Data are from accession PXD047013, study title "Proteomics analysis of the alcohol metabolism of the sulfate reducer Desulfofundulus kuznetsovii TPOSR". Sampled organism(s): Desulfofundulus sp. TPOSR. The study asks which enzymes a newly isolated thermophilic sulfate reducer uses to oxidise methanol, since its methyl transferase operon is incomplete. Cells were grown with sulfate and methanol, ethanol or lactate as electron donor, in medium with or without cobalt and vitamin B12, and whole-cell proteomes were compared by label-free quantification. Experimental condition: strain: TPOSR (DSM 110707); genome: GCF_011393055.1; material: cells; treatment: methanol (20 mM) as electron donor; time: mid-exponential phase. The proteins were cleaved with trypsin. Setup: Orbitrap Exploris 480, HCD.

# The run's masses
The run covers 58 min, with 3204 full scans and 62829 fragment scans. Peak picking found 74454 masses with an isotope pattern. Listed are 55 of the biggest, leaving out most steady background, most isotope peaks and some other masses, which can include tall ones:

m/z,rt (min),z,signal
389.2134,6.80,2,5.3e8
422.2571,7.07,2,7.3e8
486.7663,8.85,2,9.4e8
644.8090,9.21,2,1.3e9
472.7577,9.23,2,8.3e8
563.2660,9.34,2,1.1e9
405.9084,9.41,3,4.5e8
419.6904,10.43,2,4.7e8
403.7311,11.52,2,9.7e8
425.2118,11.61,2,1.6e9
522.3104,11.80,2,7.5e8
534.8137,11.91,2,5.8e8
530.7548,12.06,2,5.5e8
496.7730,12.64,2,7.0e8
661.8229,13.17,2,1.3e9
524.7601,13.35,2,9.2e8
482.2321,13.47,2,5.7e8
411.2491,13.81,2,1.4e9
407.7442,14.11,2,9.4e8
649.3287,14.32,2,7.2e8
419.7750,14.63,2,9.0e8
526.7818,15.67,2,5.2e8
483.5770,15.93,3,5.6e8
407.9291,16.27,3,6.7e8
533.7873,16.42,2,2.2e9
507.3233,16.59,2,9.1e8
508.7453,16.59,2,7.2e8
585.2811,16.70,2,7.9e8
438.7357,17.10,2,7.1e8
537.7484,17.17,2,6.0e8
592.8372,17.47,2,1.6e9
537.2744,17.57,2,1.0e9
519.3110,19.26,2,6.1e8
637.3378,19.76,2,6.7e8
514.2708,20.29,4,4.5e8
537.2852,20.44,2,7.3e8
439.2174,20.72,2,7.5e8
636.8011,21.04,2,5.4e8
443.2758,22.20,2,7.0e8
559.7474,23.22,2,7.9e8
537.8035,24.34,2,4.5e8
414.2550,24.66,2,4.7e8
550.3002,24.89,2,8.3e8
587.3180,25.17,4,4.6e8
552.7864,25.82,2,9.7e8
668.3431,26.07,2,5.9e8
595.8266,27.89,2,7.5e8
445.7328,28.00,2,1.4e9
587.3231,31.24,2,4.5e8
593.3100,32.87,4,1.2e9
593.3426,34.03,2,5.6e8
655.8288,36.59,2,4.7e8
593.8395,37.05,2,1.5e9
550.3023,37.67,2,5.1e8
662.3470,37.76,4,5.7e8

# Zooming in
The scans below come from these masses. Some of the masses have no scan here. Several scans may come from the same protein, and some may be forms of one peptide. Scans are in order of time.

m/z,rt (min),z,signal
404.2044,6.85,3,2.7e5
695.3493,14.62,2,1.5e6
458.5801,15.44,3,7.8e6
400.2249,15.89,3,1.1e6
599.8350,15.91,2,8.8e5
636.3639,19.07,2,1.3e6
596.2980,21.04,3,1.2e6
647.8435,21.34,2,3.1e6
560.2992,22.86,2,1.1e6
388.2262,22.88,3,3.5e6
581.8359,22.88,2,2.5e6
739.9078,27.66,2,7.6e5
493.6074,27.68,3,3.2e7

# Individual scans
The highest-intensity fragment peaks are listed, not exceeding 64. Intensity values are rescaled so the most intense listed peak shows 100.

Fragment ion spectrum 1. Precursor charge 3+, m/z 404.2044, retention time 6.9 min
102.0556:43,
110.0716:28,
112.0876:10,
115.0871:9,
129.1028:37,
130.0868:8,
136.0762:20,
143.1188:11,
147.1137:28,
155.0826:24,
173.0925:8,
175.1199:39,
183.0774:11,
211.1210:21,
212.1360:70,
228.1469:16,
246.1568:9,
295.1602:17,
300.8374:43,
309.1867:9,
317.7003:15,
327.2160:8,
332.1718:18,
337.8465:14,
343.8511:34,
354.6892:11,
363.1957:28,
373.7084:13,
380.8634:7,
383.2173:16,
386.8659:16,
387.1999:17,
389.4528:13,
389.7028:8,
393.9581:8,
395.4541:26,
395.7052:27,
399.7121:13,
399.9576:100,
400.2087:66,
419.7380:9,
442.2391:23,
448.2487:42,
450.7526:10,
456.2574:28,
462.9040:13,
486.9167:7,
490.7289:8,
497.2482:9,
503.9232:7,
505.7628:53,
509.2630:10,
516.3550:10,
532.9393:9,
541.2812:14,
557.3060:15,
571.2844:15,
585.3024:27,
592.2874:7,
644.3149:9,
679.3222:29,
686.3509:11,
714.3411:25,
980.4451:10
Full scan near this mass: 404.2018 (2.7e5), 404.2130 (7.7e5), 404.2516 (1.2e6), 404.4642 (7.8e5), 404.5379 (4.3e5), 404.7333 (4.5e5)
Assigned peaks:
102.0556	a(1)
110.0716	imm H
112.0876	imm R-NH3
173.0925	a(2)
175.1199	y(1)
183.0774	b(2)-H2O
228.1469	y(2)-H2O
246.1568	y(2)
363.1957	y(6)²⁺
383.2173	y(3)
419.7380	y(7)²⁺
448.2487	y(8)²⁺
456.2574	internal-LARD
497.2482	y(9)-NH3²⁺
505.7628	y(9)²⁺
541.2812	y(10)²⁺
Leading candidate: EADGLARDHAR
Confidence: 99%
Alternatives: n/a

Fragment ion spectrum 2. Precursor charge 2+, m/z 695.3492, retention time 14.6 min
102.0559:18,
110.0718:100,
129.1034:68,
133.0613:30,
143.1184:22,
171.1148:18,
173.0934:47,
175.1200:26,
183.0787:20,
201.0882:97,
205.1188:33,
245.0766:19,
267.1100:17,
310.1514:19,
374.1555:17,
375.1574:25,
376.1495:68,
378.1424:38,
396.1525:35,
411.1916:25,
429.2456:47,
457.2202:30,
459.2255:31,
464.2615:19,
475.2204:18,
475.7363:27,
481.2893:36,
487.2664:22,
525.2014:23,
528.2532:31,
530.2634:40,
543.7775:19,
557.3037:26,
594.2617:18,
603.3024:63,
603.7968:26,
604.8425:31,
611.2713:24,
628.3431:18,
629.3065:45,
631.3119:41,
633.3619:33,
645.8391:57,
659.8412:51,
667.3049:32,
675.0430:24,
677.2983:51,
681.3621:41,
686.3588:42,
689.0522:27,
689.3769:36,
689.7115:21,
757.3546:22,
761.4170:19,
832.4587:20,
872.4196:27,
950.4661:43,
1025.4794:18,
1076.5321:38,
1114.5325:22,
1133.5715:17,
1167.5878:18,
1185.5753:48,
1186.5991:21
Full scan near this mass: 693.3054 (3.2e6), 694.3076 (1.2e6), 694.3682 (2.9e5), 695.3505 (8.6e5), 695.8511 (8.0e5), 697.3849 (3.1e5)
Assigned peaks:
102.0559	a(1)
173.0934	a(2)
183.0787	b(2)-H2O
201.0882	b(2)
205.1188	y(2)
411.1916	b(4)-H2O
429.2456	internal-AQKT
611.2713	b(6)-H2O
633.3619	y(7)
761.4170	y(8)
832.4587	y(9)
1025.4794	b(10)-H2O
1076.5321	y(11)
1114.5325	b(11)
1185.5753	b(12)
Leading candidate: EALDEAQKTGAAVS
Confidence: 99%
Alternatives: n/a

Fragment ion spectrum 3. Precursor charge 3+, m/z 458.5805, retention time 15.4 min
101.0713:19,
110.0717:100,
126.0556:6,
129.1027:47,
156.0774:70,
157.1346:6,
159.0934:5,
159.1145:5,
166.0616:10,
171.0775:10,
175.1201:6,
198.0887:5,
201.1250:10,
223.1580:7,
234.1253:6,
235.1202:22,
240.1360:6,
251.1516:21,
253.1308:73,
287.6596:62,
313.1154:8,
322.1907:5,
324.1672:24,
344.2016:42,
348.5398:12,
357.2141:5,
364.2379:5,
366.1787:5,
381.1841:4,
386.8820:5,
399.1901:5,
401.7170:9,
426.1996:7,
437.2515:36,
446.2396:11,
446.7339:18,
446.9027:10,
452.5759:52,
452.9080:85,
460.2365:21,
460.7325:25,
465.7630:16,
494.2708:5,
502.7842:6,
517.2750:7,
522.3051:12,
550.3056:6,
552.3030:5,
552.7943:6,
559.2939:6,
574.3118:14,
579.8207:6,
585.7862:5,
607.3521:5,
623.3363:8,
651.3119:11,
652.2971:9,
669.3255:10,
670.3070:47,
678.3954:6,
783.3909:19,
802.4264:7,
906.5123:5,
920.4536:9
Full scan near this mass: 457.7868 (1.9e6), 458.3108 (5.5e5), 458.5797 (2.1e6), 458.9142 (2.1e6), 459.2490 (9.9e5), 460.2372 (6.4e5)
Assigned peaks:
101.0713	a(1)
110.0717	imm H
156.0774	y(1)
198.0887	b(2)-H2O
223.1580	internal-IH-CO
235.1202	y(2)-H2O
251.1516	internal-IH
253.1308	y(2)
287.6596	y(5)²⁺
313.1154	b(3)-H2O
322.1907	internal-HIA
324.1672	y(3)
344.2016	y(6)²⁺
348.5398	y(9)³⁺
357.2141	internal-DLK
364.2379	internal-IHI
366.1787	internal-DIH
386.8820	y(10)³⁺
401.7170	y(7)²⁺
426.1996	b(4)-H2O
437.2515	y(4)
452.5759	precursor-H2O³⁺
452.9080	precursor-NH3³⁺
460.2365	b(8)-H2O²⁺
460.7325	b(8)-NH3²⁺
465.7630	y(8)²⁺
494.2708	internal-KDIH
517.2750	b(9)-NH3²⁺
522.3051	y(9)²⁺
552.3030	b(10)-H2O²⁺
552.7943	b(10)-NH3²⁺
574.3118	y(5)
579.8207	y(10)²⁺
623.3363	y(11)²⁺
669.3255	b(6)-H2O
670.3070	b(6)-NH3
783.3909	b(7)-NH3
802.4264	y(7)
920.4536	b(8)-NH3
Leading candidate: QSDLKDIHIAPH
Confidence: 99%
Alternatives: n/a

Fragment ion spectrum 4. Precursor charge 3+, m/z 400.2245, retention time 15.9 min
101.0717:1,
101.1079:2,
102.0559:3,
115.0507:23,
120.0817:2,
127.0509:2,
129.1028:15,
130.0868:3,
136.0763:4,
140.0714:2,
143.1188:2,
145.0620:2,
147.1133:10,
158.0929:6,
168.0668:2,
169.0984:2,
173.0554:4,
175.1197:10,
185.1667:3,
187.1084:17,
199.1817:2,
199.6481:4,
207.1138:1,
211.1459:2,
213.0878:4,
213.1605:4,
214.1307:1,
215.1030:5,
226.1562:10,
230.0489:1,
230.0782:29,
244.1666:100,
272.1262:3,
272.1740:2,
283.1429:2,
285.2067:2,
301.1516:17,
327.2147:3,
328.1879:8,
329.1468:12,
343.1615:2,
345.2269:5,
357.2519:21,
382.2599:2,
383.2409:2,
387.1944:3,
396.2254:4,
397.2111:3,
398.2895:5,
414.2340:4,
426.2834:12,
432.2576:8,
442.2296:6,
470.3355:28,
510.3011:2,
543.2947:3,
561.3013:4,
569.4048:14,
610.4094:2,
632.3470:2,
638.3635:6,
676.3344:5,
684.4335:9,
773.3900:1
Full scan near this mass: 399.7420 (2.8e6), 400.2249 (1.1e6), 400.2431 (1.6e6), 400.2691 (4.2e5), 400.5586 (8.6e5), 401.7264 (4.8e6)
Assigned peaks:
102.0559	imm E
158.0929	y(1)-NH3
175.1197	y(1)
214.1307	b(2)
327.2147	b(3)
345.2269	y(3)
387.1944	y(7)²⁺
398.2895	a(4)
426.2834	b(4)
432.2576	y(4)
543.2947	y(5)-H2O
561.3013	y(5)
638.3635	b(6)
676.3344	y(6)
Leading candidate: GRLVPDESGLR
Confidence: 90%
Alternatives: n/a

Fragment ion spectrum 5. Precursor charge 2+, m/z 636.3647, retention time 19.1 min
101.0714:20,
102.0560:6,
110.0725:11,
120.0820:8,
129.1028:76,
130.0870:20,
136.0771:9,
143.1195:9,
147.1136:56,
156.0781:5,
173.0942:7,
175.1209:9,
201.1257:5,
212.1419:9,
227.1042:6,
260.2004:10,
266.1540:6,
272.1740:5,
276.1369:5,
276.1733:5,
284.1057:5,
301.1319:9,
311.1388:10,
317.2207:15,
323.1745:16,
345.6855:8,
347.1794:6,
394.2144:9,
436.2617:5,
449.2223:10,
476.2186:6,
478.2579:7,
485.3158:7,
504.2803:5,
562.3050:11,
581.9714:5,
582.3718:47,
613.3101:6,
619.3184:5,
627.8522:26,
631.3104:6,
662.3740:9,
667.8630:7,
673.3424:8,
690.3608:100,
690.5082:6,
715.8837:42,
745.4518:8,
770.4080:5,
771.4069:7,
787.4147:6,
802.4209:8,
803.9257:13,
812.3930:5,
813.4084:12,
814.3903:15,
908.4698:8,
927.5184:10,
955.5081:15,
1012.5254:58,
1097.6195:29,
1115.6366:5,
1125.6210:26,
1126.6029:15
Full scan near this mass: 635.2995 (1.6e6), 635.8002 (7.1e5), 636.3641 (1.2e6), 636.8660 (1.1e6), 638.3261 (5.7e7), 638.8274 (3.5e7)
Assigned peaks:
101.0714	imm Q
102.0560	imm E
129.1028	y(1)-H2O
130.0870	y(1)-NH3
136.0771	imm Y
147.1136	y(1)
260.2004	y(2)
266.1540	internal-PPA
317.2207	y(3)
323.1745	internal-QPP
345.6855	b(5)²⁺
394.2144	b(6)²⁺
436.2617	internal-IQPP
449.2223	b(3)
478.2579	b(8)²⁺
485.3158	y(5)
562.3050	b(4)
582.3718	y(6)
627.8522	precursor-NH3²⁺
673.3424	b(5)-NH3
690.3608	b(5)
787.4147	b(6)
927.5184	a(8)
955.5081	b(8)
1012.5254	b(9)
1097.6195	y(10)-H2O
1115.6366	y(10)
1125.6210	b(10)
Leading candidate: RYEIQPPAGIK
Confidence: 99%
Alternatives: n/a

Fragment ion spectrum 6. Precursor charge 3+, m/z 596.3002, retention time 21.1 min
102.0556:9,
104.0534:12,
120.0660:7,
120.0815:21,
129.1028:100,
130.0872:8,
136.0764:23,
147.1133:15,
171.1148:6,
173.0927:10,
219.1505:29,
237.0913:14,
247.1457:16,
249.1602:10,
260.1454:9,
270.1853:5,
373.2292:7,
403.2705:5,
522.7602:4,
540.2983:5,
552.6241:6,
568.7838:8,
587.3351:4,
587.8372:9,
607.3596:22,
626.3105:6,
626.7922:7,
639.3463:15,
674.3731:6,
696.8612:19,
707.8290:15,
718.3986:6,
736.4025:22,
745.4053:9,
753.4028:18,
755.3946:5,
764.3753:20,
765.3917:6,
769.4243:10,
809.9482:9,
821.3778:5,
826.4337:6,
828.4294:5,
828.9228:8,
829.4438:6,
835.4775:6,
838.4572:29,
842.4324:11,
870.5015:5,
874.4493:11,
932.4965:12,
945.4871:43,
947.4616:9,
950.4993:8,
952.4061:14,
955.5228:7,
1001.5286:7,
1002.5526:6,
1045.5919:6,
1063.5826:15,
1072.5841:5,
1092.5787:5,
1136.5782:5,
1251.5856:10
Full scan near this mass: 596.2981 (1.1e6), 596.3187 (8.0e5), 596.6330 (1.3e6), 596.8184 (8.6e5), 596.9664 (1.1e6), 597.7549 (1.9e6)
Assigned peaks:
102.0556	imm E
104.0534	imm M
120.0815	imm F
129.1028	y(1)-H2O
130.0872	y(1)-NH3
136.0764	imm Y
147.1133	y(1)
260.1454	b(2)
373.2292	b(3)
403.2705	y(3)
568.7838	y(10)²⁺
607.3596	y(5)
626.3105	y(11)²⁺
707.8290	y(12)²⁺
718.3986	y(6)-H2O
736.4025	y(6)
764.3753	y(13)²⁺
828.4294	y(14)²⁺
835.4775	y(7)
932.4965	y(8)-H2O
950.4993	y(8)
952.4061	b(8)
1136.5782	y(10)
1251.5856	y(11)
Leading candidate: MKLYDGEDVEGFKQK
Confidence: 99%
Alternatives: n/a

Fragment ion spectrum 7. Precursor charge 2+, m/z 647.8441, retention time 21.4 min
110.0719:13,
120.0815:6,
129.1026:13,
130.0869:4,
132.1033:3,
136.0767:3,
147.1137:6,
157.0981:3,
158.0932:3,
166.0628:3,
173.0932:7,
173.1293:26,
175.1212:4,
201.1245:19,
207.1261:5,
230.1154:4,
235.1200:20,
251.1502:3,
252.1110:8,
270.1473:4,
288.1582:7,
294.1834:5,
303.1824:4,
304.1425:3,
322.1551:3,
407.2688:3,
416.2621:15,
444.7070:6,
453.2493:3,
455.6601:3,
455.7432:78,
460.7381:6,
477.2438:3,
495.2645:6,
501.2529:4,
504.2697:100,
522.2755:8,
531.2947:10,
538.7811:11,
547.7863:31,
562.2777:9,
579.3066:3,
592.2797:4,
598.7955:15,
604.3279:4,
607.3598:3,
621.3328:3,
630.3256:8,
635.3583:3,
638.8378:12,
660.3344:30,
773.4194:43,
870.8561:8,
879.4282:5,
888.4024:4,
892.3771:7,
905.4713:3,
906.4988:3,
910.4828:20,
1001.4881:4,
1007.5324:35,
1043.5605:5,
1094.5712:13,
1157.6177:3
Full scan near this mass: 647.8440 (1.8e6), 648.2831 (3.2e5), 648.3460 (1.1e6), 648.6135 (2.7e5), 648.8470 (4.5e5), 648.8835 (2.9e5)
Assigned peaks:
110.0719	imm H
158.0932	y(1)-NH3
173.1293	a(2)
175.1212	y(1)
201.1245	b(2)
207.1261	internal-PH-CO
235.1200	internal-PH
251.1502	internal-HL
270.1473	b(3)-H2O
288.1582	b(3)
303.1824	y(3)
322.1551	y(6)-NH3²⁺
416.2621	y(4)
455.7432	y(8)²⁺
495.2645	y(9)-H2O²⁺
504.2697	y(9)²⁺
522.2755	b(5)
531.2947	y(5)
538.7811	y(10)-H2O²⁺
547.7863	y(10)²⁺
592.2797	internal-PHLED
604.3279	y(11)²⁺
607.3598	a(6)
635.3583	b(6)
638.8378	precursor-H2O²⁺
660.3344	y(6)
773.4194	y(7)
879.4282	b(8)
910.4828	y(8)
1007.5324	y(9)
1094.5712	y(10)
Leading candidate: SLSPHLEDLAGR
Confidence: 99%
Alternatives: n/a

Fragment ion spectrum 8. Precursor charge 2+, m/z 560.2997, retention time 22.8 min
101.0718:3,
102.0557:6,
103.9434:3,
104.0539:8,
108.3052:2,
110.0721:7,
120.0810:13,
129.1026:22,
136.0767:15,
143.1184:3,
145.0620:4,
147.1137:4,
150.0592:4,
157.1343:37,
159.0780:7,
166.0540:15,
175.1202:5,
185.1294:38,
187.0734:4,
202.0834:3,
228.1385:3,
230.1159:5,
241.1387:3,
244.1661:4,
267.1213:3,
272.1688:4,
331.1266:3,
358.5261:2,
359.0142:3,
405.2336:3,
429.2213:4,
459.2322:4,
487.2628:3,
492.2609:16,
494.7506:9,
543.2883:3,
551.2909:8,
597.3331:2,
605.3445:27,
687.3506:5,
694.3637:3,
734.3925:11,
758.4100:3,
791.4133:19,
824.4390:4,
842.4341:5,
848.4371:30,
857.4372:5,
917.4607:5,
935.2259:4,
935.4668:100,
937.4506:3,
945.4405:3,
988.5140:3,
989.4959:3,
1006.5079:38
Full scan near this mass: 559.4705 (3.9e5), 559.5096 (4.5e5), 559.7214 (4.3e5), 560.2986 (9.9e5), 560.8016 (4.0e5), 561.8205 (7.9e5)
Assigned peaks:
102.0557	imm E
104.0539	imm M
145.0620	internal-SG
150.0592	y(1)
157.1343	a(2)
159.0780	internal-AS
185.1294	b(2)
187.0734	internal-GE
202.0834	internal-SGG
244.1661	a(3)
331.1266	internal-SGGE
405.2336	y(3)
459.2322	y(9)-H2O²⁺
492.2609	y(4)
494.7506	y(10)-H2O²⁺
551.2909	precursor-H2O²⁺
605.3445	y(5)
734.3925	y(6)
791.4133	y(7)
848.4371	y(8)
917.4607	y(9)-H2O
935.4668	y(9)
1006.5079	y(10)
Leading candidate: IASGGELSRVM
Confidence: 99%
Alternatives: n/a

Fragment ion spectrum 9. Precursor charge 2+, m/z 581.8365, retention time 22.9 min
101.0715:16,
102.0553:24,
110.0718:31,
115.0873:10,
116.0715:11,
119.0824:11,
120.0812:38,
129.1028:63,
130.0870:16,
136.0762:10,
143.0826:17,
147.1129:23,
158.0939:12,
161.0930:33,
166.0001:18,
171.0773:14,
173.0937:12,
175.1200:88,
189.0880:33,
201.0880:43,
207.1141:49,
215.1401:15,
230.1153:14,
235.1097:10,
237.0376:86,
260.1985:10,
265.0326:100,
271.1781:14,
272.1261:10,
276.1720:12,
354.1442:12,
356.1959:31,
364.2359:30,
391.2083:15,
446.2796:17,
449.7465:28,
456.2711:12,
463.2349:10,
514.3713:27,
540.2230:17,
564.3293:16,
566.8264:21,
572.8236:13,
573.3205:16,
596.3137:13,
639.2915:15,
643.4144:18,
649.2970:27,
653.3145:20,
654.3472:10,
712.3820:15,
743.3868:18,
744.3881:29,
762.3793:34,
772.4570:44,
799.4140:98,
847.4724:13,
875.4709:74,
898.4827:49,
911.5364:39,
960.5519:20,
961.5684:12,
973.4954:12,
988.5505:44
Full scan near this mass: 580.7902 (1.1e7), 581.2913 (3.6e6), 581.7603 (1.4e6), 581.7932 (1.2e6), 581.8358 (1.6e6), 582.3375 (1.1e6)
Assigned peaks:
102.0553	imm E
120.0812	imm F
158.0939	y(1)-NH3
175.1200	y(1)
207.1141	a(2)
235.1097	b(2)
271.1781	y(2)-NH3
391.2083	b(3)
456.2711	y(7)-NH3²⁺
514.3713	y(4)
572.8236	precursor-H2O²⁺
573.3205	precursor-NH3²⁺
643.4144	y(5)
649.2970	b(5)
762.3793	b(6)
772.4570	y(6)
847.4724	a(7)
875.4709	b(7)
911.5364	y(7)-NH3
960.5519	a(8)
988.5505	b(8)
Leading candidate: SFREEILIR
Confidence: 99%
Alternatives: n/a

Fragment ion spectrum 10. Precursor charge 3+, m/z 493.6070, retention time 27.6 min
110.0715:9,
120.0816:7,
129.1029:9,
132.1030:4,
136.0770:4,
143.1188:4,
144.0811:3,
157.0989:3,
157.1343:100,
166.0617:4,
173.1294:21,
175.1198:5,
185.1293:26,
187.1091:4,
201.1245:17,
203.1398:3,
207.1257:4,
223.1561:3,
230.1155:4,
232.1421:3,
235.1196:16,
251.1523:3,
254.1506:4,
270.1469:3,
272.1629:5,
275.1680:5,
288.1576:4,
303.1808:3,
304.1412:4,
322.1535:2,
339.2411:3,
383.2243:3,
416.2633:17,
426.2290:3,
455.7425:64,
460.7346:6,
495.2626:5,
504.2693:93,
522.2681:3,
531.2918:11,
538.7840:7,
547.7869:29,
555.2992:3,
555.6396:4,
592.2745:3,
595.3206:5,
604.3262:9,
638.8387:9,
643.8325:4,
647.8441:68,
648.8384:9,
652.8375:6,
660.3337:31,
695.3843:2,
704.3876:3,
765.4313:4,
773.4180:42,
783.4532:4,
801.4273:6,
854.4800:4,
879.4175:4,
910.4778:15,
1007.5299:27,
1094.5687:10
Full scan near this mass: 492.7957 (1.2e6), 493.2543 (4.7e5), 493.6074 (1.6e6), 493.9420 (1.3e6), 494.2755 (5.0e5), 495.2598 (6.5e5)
Compared with scan 7, this peptide measures about 184.13 Da heavier. Shared peaks include that scan's y(7), y(8), y(8)²⁺, y(9), y(9)²⁺, y(10), y(10)²⁺ and y(11)²⁺.
Assigned peaks:
110.0715	imm H
157.1343	a(2)
173.1294	internal-LS-CO
175.1198	y(1)
185.1293	b(2)
201.1245	internal-LS
207.1257	internal-PH-CO
223.1561	internal-HL-CO
232.1421	y(2)
235.1196	internal-PH
251.1523	internal-HL
254.1506	b(3)-H2O
270.1469	internal-SLS-H2O
272.1629	b(3)
288.1576	internal-SLS
303.1808	y(3)
322.1535	y(6)-NH3²⁺
416.2633	y(4)
455.7425	y(8)²⁺
495.2626	y(9)-H2O²⁺
504.2693	y(9)²⁺
531.2918	y(5)
538.7840	y(10)-H2O²⁺
547.7869	y(10)²⁺
592.2745	internal-PHLED
595.3206	y(11)-H2O²⁺
604.3262	y(11)²⁺
638.8387	y(12)-H2O²⁺
647.8441	y(12)²⁺
660.3337	y(6)
695.3843	y(13)-H2O²⁺
704.3876	y(13)²⁺
773.4180	y(7)
910.4778	y(8)
1007.5299	y(9)
1094.5687	y(10)
Leading candidate: ALSLSPHLEDLAGR
Confidence: 99%
Alternatives: n/a

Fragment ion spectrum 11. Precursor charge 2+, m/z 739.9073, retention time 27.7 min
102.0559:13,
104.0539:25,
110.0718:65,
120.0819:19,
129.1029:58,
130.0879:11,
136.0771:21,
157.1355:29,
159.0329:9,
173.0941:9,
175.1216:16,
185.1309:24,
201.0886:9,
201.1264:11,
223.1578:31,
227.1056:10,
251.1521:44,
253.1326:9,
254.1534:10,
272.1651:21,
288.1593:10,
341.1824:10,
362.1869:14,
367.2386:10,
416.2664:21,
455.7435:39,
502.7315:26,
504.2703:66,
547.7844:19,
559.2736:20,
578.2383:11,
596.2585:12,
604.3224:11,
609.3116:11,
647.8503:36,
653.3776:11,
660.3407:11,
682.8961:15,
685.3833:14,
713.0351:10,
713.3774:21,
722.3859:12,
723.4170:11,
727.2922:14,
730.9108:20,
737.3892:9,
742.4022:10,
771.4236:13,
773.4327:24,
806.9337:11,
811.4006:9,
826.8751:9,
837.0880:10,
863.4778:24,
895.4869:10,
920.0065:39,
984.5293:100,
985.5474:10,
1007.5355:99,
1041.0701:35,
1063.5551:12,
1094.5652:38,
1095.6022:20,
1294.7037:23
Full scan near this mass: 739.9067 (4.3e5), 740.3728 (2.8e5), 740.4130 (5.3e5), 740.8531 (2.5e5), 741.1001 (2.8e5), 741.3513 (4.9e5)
Same neutral mass as scan 10, at another charge and at about the same time. Recurring here: that scan's y(7), y(8)²⁺, y(9), y(9)²⁺, y(10), y(10)²⁺, y(11)²⁺ and y(12)²⁺.
Assigned peaks:
102.0559	imm E
110.0718	imm H
157.1355	a(2)
175.1216	y(1)
185.1309	b(2)
254.1534	b(3)-H2O
272.1651	b(3)
288.1593	internal-SLS
367.2386	b(4)-H2O
416.2664	y(4)
455.7435	y(8)²⁺
504.2703	y(9)²⁺
547.7844	y(10)²⁺
604.3224	y(11)²⁺
647.8503	y(12)²⁺
660.3407	y(6)
730.9108	precursor-H2O²⁺
773.4327	y(7)
1007.5355	y(9)
1063.5551	b(10)
1094.5652	y(10)
1294.7037	y(12)
Leading candidate: ALSLSPHLEDLAGR
Confidence: 99%
Alternatives: n/a

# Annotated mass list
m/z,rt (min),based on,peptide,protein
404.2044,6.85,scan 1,EADGLARDHAR,DNA repair protein RecN (A0A1M6I6M8)
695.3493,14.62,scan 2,EALDEAQKTGAAVS,Multimeric flavodoxin WrbA (A0A1M6CGB7)
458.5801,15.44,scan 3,QSDLKDIHIAPH,"Putative serine protein kinase, PrkA (A0A1M6KYX5)"
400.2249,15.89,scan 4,GRLVPDESGLR,Multimeric flavodoxin WrbA (A0A1M6CGB7)
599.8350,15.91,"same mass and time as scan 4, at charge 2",GRLVPDESGLR,Multimeric flavodoxin WrbA (A0A1M6CGB7)
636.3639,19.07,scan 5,RYEIQPPAGIK,"DNA segregation ATPase FtsK/SpoIIIE, S-DNA-T family (A0A1M6BB59)"
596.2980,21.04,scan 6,MKLYDGEDVEGFKQK,"Putative serine protein kinase, PrkA (A0A1M6KYX5)"
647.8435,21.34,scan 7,SLSPHLEDLAGR,Multimeric flavodoxin WrbA (A0A1M6CGB7)
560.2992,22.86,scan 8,IASGGELSRVM,DNA repair protein RecN (A0A1M6I6M8)
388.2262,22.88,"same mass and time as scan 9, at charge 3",SFREEILIR,"Putative serine protein kinase, PrkA (A0A1M6KYX5)"
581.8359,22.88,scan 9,SFREEILIR,"Putative serine protein kinase, PrkA (A0A1M6KYX5)"
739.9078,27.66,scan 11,ALSLSPHLEDLAGR,Multimeric flavodoxin WrbA (A0A1M6CGB7)
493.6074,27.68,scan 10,ALSLSPHLEDLAGR,Multimeric flavodoxin WrbA (A0A1M6CGB7)

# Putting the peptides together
- Scans 1 and 8: 2 peptides of DNA repair protein RecN (SAMN02745219_02221, A0A1M6I6M8, Desulfofundulus thermosubterraneus). These scans cover residues 433-443 and 541-551 of its 563 residues.
- Scans 2, 4, 7, 10 and 11: 4 peptides of Multimeric flavodoxin WrbA (SAMN02745219_00671, A0A1M6CGB7, Desulfofundulus thermosubterraneus). These scans cover residues 23-36, 102-115 and 223-233 of its 282 residues.
- Scans 3, 6 and 9: 3 peptides of Putative serine protein kinase, PrkA (SAMN02745219_03003, A0A1M6KYX5, Desulfofundulus thermosubterraneus). These scans cover residues 51-62, 90-104 and 252-260 of its 343 residues.